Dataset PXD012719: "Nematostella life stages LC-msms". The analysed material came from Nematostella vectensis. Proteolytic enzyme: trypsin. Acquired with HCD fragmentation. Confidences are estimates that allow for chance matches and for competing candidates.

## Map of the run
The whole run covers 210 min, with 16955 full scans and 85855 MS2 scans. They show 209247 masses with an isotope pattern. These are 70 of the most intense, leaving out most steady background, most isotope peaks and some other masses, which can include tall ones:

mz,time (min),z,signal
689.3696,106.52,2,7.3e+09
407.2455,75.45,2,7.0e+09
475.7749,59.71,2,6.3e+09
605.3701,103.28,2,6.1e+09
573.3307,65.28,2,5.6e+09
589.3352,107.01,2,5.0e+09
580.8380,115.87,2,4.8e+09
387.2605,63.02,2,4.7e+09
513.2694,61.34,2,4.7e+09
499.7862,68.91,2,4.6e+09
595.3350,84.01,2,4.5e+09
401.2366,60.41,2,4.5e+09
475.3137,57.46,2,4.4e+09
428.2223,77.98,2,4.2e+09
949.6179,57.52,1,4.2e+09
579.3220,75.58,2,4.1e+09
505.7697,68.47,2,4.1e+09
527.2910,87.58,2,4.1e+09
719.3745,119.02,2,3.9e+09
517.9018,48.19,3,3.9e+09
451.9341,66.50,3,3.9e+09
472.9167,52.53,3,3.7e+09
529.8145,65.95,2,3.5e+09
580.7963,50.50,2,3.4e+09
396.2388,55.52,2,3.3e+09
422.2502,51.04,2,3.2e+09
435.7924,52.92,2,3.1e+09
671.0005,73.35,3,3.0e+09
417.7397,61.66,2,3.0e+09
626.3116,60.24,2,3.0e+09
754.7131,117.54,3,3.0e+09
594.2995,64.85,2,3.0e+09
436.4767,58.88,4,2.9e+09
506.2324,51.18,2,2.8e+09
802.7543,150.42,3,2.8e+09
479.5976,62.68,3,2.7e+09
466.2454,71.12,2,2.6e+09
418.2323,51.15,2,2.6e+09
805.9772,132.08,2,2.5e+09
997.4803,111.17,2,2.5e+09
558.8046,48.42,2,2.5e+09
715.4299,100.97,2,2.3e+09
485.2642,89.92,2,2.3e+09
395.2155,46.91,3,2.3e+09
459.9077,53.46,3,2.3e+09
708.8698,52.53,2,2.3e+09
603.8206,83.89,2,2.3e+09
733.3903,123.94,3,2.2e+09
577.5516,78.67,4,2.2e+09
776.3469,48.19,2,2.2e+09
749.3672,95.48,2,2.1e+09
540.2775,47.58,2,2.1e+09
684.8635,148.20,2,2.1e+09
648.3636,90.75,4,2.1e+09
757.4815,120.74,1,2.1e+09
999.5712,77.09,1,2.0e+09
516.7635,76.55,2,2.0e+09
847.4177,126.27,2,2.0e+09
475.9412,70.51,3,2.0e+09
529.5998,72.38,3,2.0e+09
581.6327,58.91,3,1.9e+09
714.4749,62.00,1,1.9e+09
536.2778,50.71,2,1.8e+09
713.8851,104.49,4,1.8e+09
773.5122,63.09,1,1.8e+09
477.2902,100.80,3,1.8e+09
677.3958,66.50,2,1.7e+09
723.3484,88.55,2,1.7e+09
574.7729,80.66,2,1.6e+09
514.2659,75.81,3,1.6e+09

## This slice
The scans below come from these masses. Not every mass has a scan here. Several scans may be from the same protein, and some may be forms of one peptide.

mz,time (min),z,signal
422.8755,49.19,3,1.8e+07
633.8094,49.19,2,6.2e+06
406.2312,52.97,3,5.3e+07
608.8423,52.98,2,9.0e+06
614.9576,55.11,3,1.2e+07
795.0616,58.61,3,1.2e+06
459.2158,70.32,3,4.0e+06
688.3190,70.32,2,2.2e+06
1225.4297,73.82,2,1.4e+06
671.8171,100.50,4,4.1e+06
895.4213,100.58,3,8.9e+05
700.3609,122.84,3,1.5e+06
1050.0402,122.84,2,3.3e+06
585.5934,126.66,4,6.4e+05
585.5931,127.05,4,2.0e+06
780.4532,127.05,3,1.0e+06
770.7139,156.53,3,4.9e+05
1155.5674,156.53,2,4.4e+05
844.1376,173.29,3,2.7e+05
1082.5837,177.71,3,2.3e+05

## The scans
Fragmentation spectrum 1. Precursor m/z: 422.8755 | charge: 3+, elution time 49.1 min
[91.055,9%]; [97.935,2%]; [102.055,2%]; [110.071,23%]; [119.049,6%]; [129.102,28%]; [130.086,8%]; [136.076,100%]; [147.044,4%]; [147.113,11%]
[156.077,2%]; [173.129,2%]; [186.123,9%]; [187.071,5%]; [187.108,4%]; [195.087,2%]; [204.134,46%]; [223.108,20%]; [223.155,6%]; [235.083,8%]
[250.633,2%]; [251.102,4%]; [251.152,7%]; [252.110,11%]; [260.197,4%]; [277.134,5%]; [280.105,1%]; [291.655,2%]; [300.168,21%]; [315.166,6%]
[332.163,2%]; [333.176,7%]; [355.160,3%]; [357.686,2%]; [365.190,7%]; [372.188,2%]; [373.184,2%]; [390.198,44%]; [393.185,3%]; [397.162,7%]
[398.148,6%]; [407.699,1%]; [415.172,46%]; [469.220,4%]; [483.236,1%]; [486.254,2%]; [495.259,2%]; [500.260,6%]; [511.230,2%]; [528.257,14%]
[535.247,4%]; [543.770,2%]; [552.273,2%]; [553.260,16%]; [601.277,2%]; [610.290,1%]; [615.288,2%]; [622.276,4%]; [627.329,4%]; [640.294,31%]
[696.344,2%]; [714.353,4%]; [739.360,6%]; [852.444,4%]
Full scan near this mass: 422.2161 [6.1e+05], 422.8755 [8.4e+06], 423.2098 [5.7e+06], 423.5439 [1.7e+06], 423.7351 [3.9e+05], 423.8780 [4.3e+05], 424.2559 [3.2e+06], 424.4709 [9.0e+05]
Fragment ions: 147.113 y1+ +K, 204.134 y2+ +G, 333.176 y3+ +E, 390.198 y4+ +G, 553.260 y5+ +Y, 277.134 y5++, 640.294 y6+ +S, 739.360 y7+ +V, 852.444 y8+ +I, 495.259 y9++ +H, 552.273 y10++ +N, 415.172 b3+ +YNH, 528.257 b4+ +I, 627.329 b5+ +V, 714.353 b6+ +S, 357.686 b6++, 129.102 y1-H2O+, 130.086 y1-NH3+, 186.123 y2-H2O+, 187.108 y2-NH3+, 315.166 y3-H2O+, 372.188 y4-H2O+, 535.247 y5-H2O+, 622.276 y6-H2O+, 486.254 y9-H2O++, 543.770 y10-NH3++, 397.162 b3-H2O+, 398.148 b3-NH3+, 511.230 b4-NH3+, 610.290 b5-NH3+, 696.344 b6-H2O+, 500.260 a4+, 187.071 internal GE, 223.108 internal SY-CO, 223.155 internal HI-CO, 251.102 internal SY, 251.152 internal HI, 252.110 internal NH, 365.190 internal NHI, 102.055 immonium E, 110.071 immonium H, 136.076 immonium Y
Best match: YNHIVSYGEGK
Confidence in the match: 99%

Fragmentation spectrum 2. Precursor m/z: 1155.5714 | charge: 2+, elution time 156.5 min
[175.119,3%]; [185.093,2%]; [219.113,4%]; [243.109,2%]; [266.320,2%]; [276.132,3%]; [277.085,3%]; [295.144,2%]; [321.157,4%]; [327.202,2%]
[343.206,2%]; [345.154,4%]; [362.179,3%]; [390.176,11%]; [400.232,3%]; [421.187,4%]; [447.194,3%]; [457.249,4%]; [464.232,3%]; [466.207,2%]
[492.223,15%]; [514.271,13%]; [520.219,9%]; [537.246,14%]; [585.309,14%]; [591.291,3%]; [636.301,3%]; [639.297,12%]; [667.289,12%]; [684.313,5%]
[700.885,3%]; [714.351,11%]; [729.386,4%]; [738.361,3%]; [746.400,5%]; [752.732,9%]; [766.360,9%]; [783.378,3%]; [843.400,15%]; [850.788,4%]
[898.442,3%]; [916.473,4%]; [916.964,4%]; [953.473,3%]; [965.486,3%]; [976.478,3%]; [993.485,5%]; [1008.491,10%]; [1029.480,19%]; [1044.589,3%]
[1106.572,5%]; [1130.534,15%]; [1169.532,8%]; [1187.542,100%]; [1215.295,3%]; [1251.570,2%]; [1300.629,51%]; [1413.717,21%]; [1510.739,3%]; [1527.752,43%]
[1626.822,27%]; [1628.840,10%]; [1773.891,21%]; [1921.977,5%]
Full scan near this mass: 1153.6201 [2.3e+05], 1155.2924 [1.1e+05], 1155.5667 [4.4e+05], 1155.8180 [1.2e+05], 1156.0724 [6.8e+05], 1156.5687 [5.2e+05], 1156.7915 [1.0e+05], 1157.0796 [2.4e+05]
Fragment ions: 175.119 y1+ +R, 343.206 y3+ +PA, 400.232 y4+ +G, 457.249 y5+ +G, 514.271 y6+ +G, 585.309 y7+ +A, 714.351 y8+ +E, 843.400 y9+ +E, 1029.480 y10+ +W, 1130.534 y11+ +T, 1187.542 y12+ +G, 1300.629 y13+ +L, 1413.717 y14+ +L, 1527.752 y15+ +N, 1626.822 y16+ +V, 1773.891 y17+ +F, 219.113 b2+ +FA, 276.132 b3+ +G, 390.176 b4+ +N, 537.246 b5+ +F, 684.313 b6+ +F, 783.378 b7+ +V, 1169.532 y12-H2O+, 1510.739 y15-NH3+, 520.219 b5-NH3+, 667.289 b6-NH3+, 766.360 b7-NH3+, 993.485 b9-NH3+, 1106.572 b10-NH3+, 362.179 a4+, 243.109 internal AGN, 295.144 internal FF, 327.202 internal VNL, 345.154 internal GTW, 466.207 internal GNFF
Best match: FAGNFFVNLLGTWEEAGGGPAR
Confidence in the match: 99%

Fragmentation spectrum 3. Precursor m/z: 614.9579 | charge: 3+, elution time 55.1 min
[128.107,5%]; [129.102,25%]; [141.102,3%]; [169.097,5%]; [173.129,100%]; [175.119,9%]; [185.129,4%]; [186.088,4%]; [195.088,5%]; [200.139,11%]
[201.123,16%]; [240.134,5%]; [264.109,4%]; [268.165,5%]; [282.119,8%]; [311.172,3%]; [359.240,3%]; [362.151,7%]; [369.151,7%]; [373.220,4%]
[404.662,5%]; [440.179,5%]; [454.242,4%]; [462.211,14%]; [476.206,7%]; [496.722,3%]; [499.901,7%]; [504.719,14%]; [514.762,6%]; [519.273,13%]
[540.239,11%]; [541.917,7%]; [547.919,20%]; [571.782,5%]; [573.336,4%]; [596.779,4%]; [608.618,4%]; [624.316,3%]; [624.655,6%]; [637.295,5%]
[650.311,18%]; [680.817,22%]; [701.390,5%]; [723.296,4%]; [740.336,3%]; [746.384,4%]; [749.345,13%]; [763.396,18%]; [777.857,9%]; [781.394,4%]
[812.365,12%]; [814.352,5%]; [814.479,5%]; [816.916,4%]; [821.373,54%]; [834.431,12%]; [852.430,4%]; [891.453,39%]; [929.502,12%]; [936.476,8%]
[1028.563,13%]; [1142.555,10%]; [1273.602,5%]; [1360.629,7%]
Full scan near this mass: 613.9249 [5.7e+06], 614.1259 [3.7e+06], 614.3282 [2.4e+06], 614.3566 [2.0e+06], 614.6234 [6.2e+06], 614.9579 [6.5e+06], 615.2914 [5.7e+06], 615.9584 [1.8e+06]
Fragment ions: no ion series assigned
Best match: none found

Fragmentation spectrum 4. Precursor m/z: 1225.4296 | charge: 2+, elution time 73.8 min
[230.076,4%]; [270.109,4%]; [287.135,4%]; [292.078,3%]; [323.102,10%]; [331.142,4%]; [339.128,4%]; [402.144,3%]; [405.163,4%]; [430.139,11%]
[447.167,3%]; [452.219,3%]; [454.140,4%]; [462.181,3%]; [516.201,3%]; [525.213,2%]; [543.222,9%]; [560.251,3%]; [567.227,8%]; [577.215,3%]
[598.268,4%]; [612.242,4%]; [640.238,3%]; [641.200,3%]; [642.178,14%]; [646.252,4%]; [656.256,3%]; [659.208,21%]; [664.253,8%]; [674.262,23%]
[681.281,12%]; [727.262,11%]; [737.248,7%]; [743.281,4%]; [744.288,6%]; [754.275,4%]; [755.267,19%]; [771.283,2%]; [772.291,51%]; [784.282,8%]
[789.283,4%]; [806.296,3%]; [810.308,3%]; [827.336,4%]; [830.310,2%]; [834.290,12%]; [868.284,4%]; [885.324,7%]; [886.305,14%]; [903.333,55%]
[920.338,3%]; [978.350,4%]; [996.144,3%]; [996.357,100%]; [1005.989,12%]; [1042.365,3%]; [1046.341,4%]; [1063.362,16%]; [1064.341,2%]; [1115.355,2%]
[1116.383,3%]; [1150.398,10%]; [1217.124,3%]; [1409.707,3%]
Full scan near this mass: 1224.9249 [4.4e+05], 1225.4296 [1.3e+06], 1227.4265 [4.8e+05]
Fragment ions: no ion series assigned
Best match: not identified

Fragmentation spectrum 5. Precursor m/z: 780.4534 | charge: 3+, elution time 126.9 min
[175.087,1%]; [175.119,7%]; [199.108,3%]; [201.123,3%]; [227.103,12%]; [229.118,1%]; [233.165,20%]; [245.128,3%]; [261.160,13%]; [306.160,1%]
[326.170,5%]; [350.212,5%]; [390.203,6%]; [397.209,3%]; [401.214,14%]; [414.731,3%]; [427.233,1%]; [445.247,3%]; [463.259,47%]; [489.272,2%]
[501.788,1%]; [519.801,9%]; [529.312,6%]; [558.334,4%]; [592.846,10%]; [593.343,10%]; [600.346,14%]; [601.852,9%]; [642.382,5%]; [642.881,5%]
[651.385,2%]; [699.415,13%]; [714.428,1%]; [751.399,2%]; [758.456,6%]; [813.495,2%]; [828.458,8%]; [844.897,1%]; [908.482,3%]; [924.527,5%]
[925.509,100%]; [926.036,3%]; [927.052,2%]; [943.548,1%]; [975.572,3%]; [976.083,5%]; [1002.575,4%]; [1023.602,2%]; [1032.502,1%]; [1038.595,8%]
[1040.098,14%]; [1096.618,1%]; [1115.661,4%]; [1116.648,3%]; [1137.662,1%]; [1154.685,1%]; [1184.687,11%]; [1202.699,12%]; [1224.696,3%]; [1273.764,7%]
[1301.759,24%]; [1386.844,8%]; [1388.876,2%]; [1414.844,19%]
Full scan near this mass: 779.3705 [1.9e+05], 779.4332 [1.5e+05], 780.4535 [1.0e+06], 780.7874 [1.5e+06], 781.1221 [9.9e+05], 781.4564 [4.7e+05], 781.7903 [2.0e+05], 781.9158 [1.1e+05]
Fragment ions: 175.119 y1+ +R, 401.214 y3+ +PE, 529.312 y4+ +K, 600.346 y5+ +A, 699.415 y6+ +V, 350.212 y6++, 828.458 y7+ +E, 414.731 y7++, 925.509 y8+ +P, 463.259 y8++, 1038.595 y9+ +L, 519.801 y9++, 1137.662 y10+ +V, 1224.696 y11+ +S, 975.572 y17++, 1040.098 y18++ +E, 261.160 b2+ +FL, 390.203 b3+ +E, 489.272 b4+ +V, 758.456 b6+ +LR, 1002.575 b8+ +PF, 501.788 b8++, 1115.661 b9+ +I, 558.334 b9++, 1202.699 b10+ +S, 601.852 b10++, 1301.759 b11+ +V, 651.385 b11++, 1414.844 b12+ +L, 908.482 y8-NH3+, 1184.687 b10-H2O+, 592.846 b10-H2O++, 593.343 b10-NH3++, 642.382 b11-H2O++, 233.165 a2+, 1273.764 a11+, 1386.844 a12+, 199.108 internal PE-CO, 201.123 internal IS, 227.103 internal PE, 229.118 internal EV, 245.128 internal PF, 326.170 internal PEV, 397.209 internal PEVA, 445.247 internal PFIS, 642.881 b11-H2O++ isotope
Best match: FLEVLRPFISVLPEVAKPER
Confidence in the match: 99%

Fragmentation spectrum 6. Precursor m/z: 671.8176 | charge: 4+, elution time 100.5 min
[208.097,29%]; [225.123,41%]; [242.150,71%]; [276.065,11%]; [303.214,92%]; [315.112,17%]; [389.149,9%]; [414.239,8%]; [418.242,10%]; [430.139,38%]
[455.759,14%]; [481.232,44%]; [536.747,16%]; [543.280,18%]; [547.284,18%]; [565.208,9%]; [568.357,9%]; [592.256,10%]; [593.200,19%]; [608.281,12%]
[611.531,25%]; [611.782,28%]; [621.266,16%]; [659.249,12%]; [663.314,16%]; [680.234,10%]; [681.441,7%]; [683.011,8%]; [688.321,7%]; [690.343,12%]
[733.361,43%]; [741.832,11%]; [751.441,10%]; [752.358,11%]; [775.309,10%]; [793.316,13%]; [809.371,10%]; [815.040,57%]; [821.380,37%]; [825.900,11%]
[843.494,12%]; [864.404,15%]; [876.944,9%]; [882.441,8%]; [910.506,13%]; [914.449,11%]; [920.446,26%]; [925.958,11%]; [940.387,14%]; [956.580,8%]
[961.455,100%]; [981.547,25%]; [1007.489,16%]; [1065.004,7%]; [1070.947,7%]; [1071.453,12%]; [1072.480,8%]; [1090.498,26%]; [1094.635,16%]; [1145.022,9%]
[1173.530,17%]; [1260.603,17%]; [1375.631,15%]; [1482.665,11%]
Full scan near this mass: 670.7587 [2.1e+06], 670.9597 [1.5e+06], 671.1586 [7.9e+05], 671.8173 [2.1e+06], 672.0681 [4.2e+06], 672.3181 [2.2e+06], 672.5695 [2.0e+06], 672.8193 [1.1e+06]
Fragment ions: 303.214 y2+ +KR, 418.242 y3+ +D, 547.284 y4+ +E, 733.361 y5+ +W, 864.404 y6+ +M, 961.455 y7+ +P, 481.232 y7++, 1090.498 y8+ +E, 1260.603 y10+ +GI, 1375.631 y11+ +D, 688.321 y11++, 825.900 y13++ +FK, 882.441 y14++ +L, 925.958 y15++ +S, 1007.489 y16++ +Y, 1065.004 y17++ +D, 1145.022 y18++ +C[Carbamidomethyl], 1173.530 y19++ +G, 815.040 y20+++ +P, 611.531 y20++++, 242.150 b2+ +LQ, 1072.480 y8-H2O+, 536.747 y8-H2O++, 225.123 b2-NH3+, 276.065 internal C[Carbamidomethyl]D, 315.112 internal PGC[Carbamidomethyl], 430.139 internal PGC[Carbamidomethyl]D, 593.200 internal PGC[Carbamidomethyl]DY, 659.249 internal PMWED, 680.234 internal PGC[Carbamidomethyl]DYS, 611.782 y20++++ isotope
Best match: LQPGC[Carbamidomethyl]DYSLFKDGIEPMWEDKR
Confidence in the match: 99%

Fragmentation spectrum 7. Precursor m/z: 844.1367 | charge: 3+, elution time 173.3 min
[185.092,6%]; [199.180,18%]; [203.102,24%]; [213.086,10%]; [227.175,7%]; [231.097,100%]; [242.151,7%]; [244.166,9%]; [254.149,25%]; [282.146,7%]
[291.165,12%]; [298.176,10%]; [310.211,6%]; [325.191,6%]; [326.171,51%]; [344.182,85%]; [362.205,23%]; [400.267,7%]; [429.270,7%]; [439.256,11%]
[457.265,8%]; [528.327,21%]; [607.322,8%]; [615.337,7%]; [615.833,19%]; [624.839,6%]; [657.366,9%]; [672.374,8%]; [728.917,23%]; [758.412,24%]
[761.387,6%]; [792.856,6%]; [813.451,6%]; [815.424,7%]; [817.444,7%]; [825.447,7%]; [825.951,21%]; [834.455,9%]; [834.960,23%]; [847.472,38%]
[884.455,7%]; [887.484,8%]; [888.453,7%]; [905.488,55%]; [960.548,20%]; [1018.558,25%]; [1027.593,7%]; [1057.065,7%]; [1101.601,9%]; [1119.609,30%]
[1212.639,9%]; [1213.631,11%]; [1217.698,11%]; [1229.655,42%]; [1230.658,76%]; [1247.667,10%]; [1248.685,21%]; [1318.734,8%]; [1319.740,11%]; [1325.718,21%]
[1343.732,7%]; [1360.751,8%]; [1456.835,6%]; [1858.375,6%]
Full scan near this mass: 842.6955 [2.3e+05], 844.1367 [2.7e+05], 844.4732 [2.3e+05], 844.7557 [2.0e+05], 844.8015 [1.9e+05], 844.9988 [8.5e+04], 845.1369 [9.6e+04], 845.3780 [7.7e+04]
Fragment ions: 291.165 y3+ +GSK, 362.205 y4+ +A, 847.472 y8+, 960.548 y9+ +I, 1217.698 y12+ +SGL, 1318.734 y13+ +T, 815.424 b8+, 528.327 y10-H2O++, 254.149 b3-H2O+, 884.455 b9-H2O+, 244.166 a3+, 1319.740 y13+ isotope
Best match: GTLMELGISPIVTSGLIMQLLAGSK isolated at M+1
Confidence in the match: 90%

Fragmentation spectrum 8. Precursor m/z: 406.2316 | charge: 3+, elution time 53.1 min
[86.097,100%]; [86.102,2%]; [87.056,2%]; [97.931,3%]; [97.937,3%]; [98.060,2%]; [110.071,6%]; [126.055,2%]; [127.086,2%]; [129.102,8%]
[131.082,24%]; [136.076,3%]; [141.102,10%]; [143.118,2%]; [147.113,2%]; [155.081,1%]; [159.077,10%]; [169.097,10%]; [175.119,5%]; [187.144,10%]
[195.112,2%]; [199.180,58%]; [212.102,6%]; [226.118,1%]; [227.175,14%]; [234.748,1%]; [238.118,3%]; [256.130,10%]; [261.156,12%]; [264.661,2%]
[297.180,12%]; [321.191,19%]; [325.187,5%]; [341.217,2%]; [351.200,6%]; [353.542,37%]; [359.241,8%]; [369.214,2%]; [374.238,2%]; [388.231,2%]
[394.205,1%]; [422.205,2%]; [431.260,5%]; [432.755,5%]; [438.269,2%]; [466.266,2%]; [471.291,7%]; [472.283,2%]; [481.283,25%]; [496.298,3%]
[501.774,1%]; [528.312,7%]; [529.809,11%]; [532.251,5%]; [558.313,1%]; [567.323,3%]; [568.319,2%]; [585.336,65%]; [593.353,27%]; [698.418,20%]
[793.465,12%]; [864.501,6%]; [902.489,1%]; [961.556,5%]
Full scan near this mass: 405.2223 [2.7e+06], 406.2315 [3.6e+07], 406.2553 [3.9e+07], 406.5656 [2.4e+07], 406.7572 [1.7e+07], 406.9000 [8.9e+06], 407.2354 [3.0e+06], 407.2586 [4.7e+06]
Fragment ions: 175.119 y1+ +R, 359.241 y3+ +AL, 496.298 y4+ +H, 593.353 y5+ +P, 297.180 y5++, 793.465 y7+ +SL, 864.501 y8+ +A, 432.755 y8++, 961.556 y9+ +P, 481.283 y9++, 321.191 y9+++, 529.809 y10++ +P, 353.542 y10+++, 159.077 b2+ +SA, 256.130 b3+ +P, 388.231 y7-H2O++, 472.283 y9-H2O++, 238.118 b3-H2O+, 131.082 a2+, 141.102 internal AP-CO, 169.097 internal AP, 195.112 internal PP, 369.214 internal PASL, 466.266 internal PPASL, 86.097 immonium L/I, 110.071 immonium H
Best match: SAPPASLPHALR
Confidence in the match: 99%

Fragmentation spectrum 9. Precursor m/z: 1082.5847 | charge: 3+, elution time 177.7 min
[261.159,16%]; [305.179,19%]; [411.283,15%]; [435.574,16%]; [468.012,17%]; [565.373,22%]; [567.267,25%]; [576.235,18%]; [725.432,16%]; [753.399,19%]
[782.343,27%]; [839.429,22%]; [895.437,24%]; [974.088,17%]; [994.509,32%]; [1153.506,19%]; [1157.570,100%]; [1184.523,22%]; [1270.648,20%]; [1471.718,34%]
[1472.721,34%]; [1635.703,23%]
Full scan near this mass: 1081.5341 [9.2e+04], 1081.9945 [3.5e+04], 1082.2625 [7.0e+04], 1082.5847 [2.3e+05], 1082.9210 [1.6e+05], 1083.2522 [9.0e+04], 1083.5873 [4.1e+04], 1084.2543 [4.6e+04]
Fragment ions: 305.179 y3+ +SAK, 567.267 y5+ +MM, 782.343 y7+ +SQ, 895.437 y8+ +I, 994.509 y9+ +V, 1157.570 y10+ +Y, 1270.648 y11+ +I, 1471.718 y13+ +SN, 261.159 b2+ +LF, 839.429 b7+, 565.373 internal PIILQ, 1472.721 y13+ isotope
Best match: LFYTSNIPIILQSALVSNIYVISQMMSAK isolated at M+1
Confidence in the match: 85%

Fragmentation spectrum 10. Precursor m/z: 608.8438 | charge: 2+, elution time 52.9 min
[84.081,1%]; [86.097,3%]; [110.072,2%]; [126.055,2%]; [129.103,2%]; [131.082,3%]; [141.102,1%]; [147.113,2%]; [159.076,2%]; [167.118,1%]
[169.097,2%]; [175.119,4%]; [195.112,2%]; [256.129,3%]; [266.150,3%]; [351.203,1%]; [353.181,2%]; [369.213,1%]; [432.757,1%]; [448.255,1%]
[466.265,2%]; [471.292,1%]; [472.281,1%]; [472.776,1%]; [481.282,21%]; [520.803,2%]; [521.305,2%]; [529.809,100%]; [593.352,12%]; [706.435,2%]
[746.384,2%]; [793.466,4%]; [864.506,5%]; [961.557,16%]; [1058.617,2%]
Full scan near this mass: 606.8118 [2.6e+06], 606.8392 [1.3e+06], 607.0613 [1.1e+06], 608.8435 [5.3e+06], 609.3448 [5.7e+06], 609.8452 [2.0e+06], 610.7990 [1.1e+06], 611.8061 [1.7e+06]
The same neutral mass as scan 8, at another charge and at about the same time. The peaks in common include scan 8's y1+, y5+, y7+, y8+, y8++, y9+, y9++ and y10++.
Fragment ions: 175.119 y1+ +R, 593.352 y5+, 706.435 y6+ +L, 793.466 y7+ +S, 864.506 y8+ +A, 432.757 y8++, 961.557 y9+ +P, 481.282 y9++, 1058.617 y10+ +P, 529.809 y10++, 159.076 b2+ +SA, 256.129 b3+ +P, 353.181 b4+ +P, 472.281 y9-H2O++, 520.803 y10-H2O++, 131.082 a2+, 141.102 internal AP-CO, 167.118 internal PP-CO, 169.097 internal AP, 195.112 internal PP, 266.150 internal APP, 369.213 internal PASL, 466.265 internal PPASL, 86.097 immonium L/I, 110.072 immonium H, 521.305 y10-H2O++ isotope
Best match: SAPPASLPHALR
Confidence in the match: 99%

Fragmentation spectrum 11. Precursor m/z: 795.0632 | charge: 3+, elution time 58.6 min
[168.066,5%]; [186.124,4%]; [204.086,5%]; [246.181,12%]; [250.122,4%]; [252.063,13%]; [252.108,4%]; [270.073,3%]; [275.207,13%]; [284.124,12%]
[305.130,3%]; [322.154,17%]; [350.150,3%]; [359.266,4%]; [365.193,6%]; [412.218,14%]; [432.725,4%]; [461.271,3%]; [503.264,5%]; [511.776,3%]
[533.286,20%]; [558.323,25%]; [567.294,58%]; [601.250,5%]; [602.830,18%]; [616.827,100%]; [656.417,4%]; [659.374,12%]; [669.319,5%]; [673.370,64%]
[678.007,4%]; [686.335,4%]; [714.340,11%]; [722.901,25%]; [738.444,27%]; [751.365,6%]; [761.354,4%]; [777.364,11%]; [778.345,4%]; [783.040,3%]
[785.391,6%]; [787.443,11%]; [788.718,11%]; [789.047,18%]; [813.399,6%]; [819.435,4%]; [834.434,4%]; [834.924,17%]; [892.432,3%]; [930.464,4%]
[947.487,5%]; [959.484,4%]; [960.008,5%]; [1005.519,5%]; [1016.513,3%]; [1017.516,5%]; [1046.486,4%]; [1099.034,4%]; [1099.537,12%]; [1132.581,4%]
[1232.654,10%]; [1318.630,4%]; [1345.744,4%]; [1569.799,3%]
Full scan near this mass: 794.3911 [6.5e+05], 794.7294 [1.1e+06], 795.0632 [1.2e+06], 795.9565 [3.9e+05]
Fragment ions: 275.207 y2+ +KK, 461.271 y4+ +GE, 558.323 y5+ +P, 819.435 y7+ +NF, 947.487 y8+ +Q, 834.434 y15++, 959.484 y17++ +HI, 1016.513 y18++ +N, 678.007 y18+++, 350.150 b2+ +WY, 601.250 b4+ +NH, 714.340 b5+ +I, 813.399 b6+ +V, 930.464 y8-NH3+, 1046.486 b8-NH3+, 322.154 a2+, 686.335 a5+, 788.718 precursor-NH3+++, 789.047 precursor-NH3+++ isotope
Best match: WYNHIVSYGEGKQNFPGEKK isolated at M+2
Confidence in the match: 99%

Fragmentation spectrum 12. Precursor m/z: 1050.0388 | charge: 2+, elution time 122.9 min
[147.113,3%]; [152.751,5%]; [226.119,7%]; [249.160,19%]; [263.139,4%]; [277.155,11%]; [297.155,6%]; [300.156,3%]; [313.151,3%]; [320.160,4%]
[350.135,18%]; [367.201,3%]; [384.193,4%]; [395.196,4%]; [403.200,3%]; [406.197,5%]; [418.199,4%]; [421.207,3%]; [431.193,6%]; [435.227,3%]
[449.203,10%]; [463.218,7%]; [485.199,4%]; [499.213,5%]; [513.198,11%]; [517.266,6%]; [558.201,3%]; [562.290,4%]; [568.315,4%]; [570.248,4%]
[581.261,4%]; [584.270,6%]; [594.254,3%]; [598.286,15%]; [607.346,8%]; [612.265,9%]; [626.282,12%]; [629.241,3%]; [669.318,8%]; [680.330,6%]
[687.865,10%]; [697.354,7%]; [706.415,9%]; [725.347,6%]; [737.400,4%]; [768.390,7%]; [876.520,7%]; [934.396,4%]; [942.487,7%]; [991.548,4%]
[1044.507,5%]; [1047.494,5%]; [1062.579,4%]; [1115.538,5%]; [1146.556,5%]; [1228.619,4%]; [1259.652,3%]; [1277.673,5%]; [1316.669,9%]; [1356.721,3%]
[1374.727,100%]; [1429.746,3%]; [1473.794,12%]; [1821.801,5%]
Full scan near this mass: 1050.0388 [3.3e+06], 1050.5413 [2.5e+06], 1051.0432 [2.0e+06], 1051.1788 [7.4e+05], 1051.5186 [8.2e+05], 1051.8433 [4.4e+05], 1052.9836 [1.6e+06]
Fragment ions: 147.113 y1+ +K, 607.346 y5+, 706.415 y6+ +V, 876.520 y8+ +AV, 991.548 y9+ +D, 1062.579 y10+ +A, 1277.673 y12+ +SQ, 1374.727 y13+ +P, 687.865 y13++, 1473.794 y14+ +V, 737.400 y14++, 277.155 b2+ +YI, 406.197 b3+ +E, 463.218 b4+ +G, 626.282 b5+ +Y, 725.347 b6+ +V, 1259.652 y12-H2O+, 1356.721 y13-H2O+, 249.160 a2+, 598.286 a5+, 697.354 a6+, 263.139 internal YV, 300.156 internal IEG, 313.151 internal PSQ, 320.160 internal GYV, 350.135 internal EGY, 449.203 internal EGYV, 499.213 internal PSQAD, 570.248 internal PSQADA
Best match: YIEGYVPSQADAVVFEALK
Confidence in the match: 99%

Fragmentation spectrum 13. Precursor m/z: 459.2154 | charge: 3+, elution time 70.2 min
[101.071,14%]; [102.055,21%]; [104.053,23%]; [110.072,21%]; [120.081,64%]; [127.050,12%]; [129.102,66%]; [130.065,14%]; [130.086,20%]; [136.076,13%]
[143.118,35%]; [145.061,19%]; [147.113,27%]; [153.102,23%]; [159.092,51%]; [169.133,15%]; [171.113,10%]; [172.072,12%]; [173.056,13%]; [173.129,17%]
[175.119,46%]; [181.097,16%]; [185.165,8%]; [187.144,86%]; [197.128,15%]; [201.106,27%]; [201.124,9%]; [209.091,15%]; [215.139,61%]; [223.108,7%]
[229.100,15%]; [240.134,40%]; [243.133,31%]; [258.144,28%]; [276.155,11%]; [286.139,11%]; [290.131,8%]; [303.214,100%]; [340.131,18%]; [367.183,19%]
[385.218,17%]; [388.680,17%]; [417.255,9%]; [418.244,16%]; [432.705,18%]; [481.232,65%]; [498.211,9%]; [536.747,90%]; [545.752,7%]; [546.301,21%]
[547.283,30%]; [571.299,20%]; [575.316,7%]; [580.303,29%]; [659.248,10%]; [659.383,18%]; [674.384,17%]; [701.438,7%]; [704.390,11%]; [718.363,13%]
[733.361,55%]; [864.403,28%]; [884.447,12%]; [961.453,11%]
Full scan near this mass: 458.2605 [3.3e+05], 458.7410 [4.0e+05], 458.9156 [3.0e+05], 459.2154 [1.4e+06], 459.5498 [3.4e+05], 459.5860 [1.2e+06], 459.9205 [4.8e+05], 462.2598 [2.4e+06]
Relative to scan 6, this peptide measures about 1308.62 Da lighter. The peaks in common include that scan's y2+, y3+, y4+, y5+, y6+, y7+ and y7++.
Fragment ions: 175.119 y1+ +R, 303.214 y2+ +K, 418.244 y3+ +D, 547.283 y4+ +E, 733.361 y5+ +W, 367.183 y5++, 864.403 y6+ +M, 432.705 y6++, 961.453 y7+ +P, 481.232 y7++, 545.752 y8++ +E, 173.056 b2+ +DG, 286.139 b3+ +I, 536.747 y8-H2O++, 145.061 a2+, 258.144 a3+, 659.248 internal PMWED, 102.055 immonium E, 104.053 immonium M, 159.092 immonium W
Best match: DGIEPMWEDKR
Confidence in the match: 99%

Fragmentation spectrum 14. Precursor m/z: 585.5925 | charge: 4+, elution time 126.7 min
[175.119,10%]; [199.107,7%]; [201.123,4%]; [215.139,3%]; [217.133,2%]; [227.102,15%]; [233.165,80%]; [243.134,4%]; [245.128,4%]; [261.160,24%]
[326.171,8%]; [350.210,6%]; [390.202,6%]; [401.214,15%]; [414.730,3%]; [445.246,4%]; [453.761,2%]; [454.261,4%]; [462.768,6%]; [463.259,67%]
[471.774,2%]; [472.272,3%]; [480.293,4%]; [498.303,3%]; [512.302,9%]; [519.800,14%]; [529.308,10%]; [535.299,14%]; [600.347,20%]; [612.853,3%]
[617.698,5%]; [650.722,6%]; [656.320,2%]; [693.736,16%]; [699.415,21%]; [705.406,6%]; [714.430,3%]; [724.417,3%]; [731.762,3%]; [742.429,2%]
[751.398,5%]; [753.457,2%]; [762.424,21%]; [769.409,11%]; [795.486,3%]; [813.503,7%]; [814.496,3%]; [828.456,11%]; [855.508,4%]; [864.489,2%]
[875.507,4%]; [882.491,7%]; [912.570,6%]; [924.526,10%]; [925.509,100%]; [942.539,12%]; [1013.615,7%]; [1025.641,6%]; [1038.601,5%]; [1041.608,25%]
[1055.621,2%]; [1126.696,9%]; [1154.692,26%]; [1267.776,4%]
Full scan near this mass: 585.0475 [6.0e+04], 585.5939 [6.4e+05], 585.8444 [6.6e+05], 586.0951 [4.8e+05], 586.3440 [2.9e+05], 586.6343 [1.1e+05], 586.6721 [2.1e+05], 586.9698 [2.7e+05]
The same neutral mass as scan 5, at another charge and at about the same time. Shared peaks include that scan's y6+, y6++, y7+, y7++, y8+, y8++, y9+ and y9++.
Fragment ions: 175.119 y1+ +R, 401.214 y3+ +PE, 529.308 y4+ +K, 600.347 y5+ +A, 699.415 y6+ +V, 350.210 y6++, 828.456 y7+ +E, 414.730 y7++, 925.509 y8+ +P, 463.259 y8++, 1038.601 y9+ +L, 519.800 y9++, 612.853 y11++ +SV, 617.698 y16+++, 650.722 y17+++ +V, 693.736 y18+++ +E, 261.160 b2+ +FL, 390.202 b3+ +E, 855.508 b7+, 233.165 a2+, 199.107 internal PE-CO, 201.123 internal IS, 215.139 internal LE-CO, 217.133 internal PF-CO, 227.102 internal PE, 243.134 internal LE, 245.128 internal PF, 326.171 internal PEV, 445.246 internal PFIS, 498.303 internal EVLR
Best match: FLEVLRPFISVLPEVAKPER
Confidence in the match: 99%

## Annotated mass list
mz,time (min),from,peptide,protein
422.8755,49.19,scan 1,YNHIVSYGEGK,Elongation factor 1 beta central acidic region eukaryote domain-containing protein (A7SQR0)
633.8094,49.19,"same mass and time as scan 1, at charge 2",YNHIVSYGEGK,Elongation factor 1 beta central acidic region eukaryote domain-containing protein (A7SQR0)
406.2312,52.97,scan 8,SAPPASLPHALR,Elongation factor 1 beta central acidic region eukaryote domain-containing protein (A7SQR0)
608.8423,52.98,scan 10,SAPPASLPHALR,Elongation factor 1 beta central acidic region eukaryote domain-containing protein (A7SQR0)
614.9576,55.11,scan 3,unassigned,-
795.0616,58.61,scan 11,WYNHIVSYGEGKQNFPGEKK isolated at M+2,Elongation factor 1 beta central acidic region eukaryote domain-containing protein (A7SQR0)
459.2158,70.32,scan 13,DGIEPMWEDKR,EIF-4F 25 kDa subunit (A7REQ6)
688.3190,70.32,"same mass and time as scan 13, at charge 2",DGIEPMWEDKR,EIF-4F 25 kDa subunit (A7REQ6)
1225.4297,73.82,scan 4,unassigned,-
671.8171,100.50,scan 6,LQPGC[Carbamidomethyl]DYSLFKDGIEPMWEDKR,EIF-4F 25 kDa subunit (A7REQ6)
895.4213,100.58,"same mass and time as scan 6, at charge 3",LQPGC[Carbamidomethyl]DYSLFKDGIEPMWEDKR,EIF-4F 25 kDa subunit (A7REQ6)
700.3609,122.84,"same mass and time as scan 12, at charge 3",YIEGYVPSQADAVVFEALK,Elongation factor 1 beta central acidic region eukaryote domain-containing protein (A7SQR0)
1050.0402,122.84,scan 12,YIEGYVPSQADAVVFEALK,Elongation factor 1 beta central acidic region eukaryote domain-containing protein (A7SQR0)
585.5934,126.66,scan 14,FLEVLRPFISVLPEVAKPER,Translocon Sec61/SecY plug domain-containing protein (A7SJW4)
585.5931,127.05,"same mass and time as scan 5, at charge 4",FLEVLRPFISVLPEVAKPER,Translocon Sec61/SecY plug domain-containing protein (A7SJW4)
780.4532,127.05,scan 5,FLEVLRPFISVLPEVAKPER,Translocon Sec61/SecY plug domain-containing protein (A7SJW4)
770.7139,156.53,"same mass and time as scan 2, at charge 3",FAGNFFVNLLGTWEEAGGGPAR,Translocon Sec61/SecY plug domain-containing protein (A7SJW4)
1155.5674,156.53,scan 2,FAGNFFVNLLGTWEEAGGGPAR,Translocon Sec61/SecY plug domain-containing protein (A7SJW4)
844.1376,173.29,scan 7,GTLMELGISPIVTSGLIMQLLAGSK isolated at M+1,Translocon Sec61/SecY plug domain-containing protein (A7SJW4)
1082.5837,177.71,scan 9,LFYTSNIPIILQSALVSNIYVISQMMSAK isolated at M+1,Translocon Sec61/SecY plug domain-containing protein (A7SJW4)

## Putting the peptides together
- Scans 1, 8, 10, 11 and 12: 4 peptides of Elongation factor 1 beta central acidic region eukaryote domain-containing protein (NEMVEDRAFT_v1g173281, A7SQR0). These scans cover residues 24-74 of its 165 residues.
- Scans 2, 5, 7, 9 and 14: 4 peptides of Translocon Sec61/SecY plug domain-containing protein (NEMVEDRAFT_v1g190623, A7SJW4). These scans cover residues 5-24, 74-98 and 283-333 of its 475 residues.
- Scans 6 and 13: 2 peptides of EIF-4F 25 kDa subunit (NEMVEDRAFT_v1g196099, A7REQ6). These scans cover residues 51-72 of its 183 residues.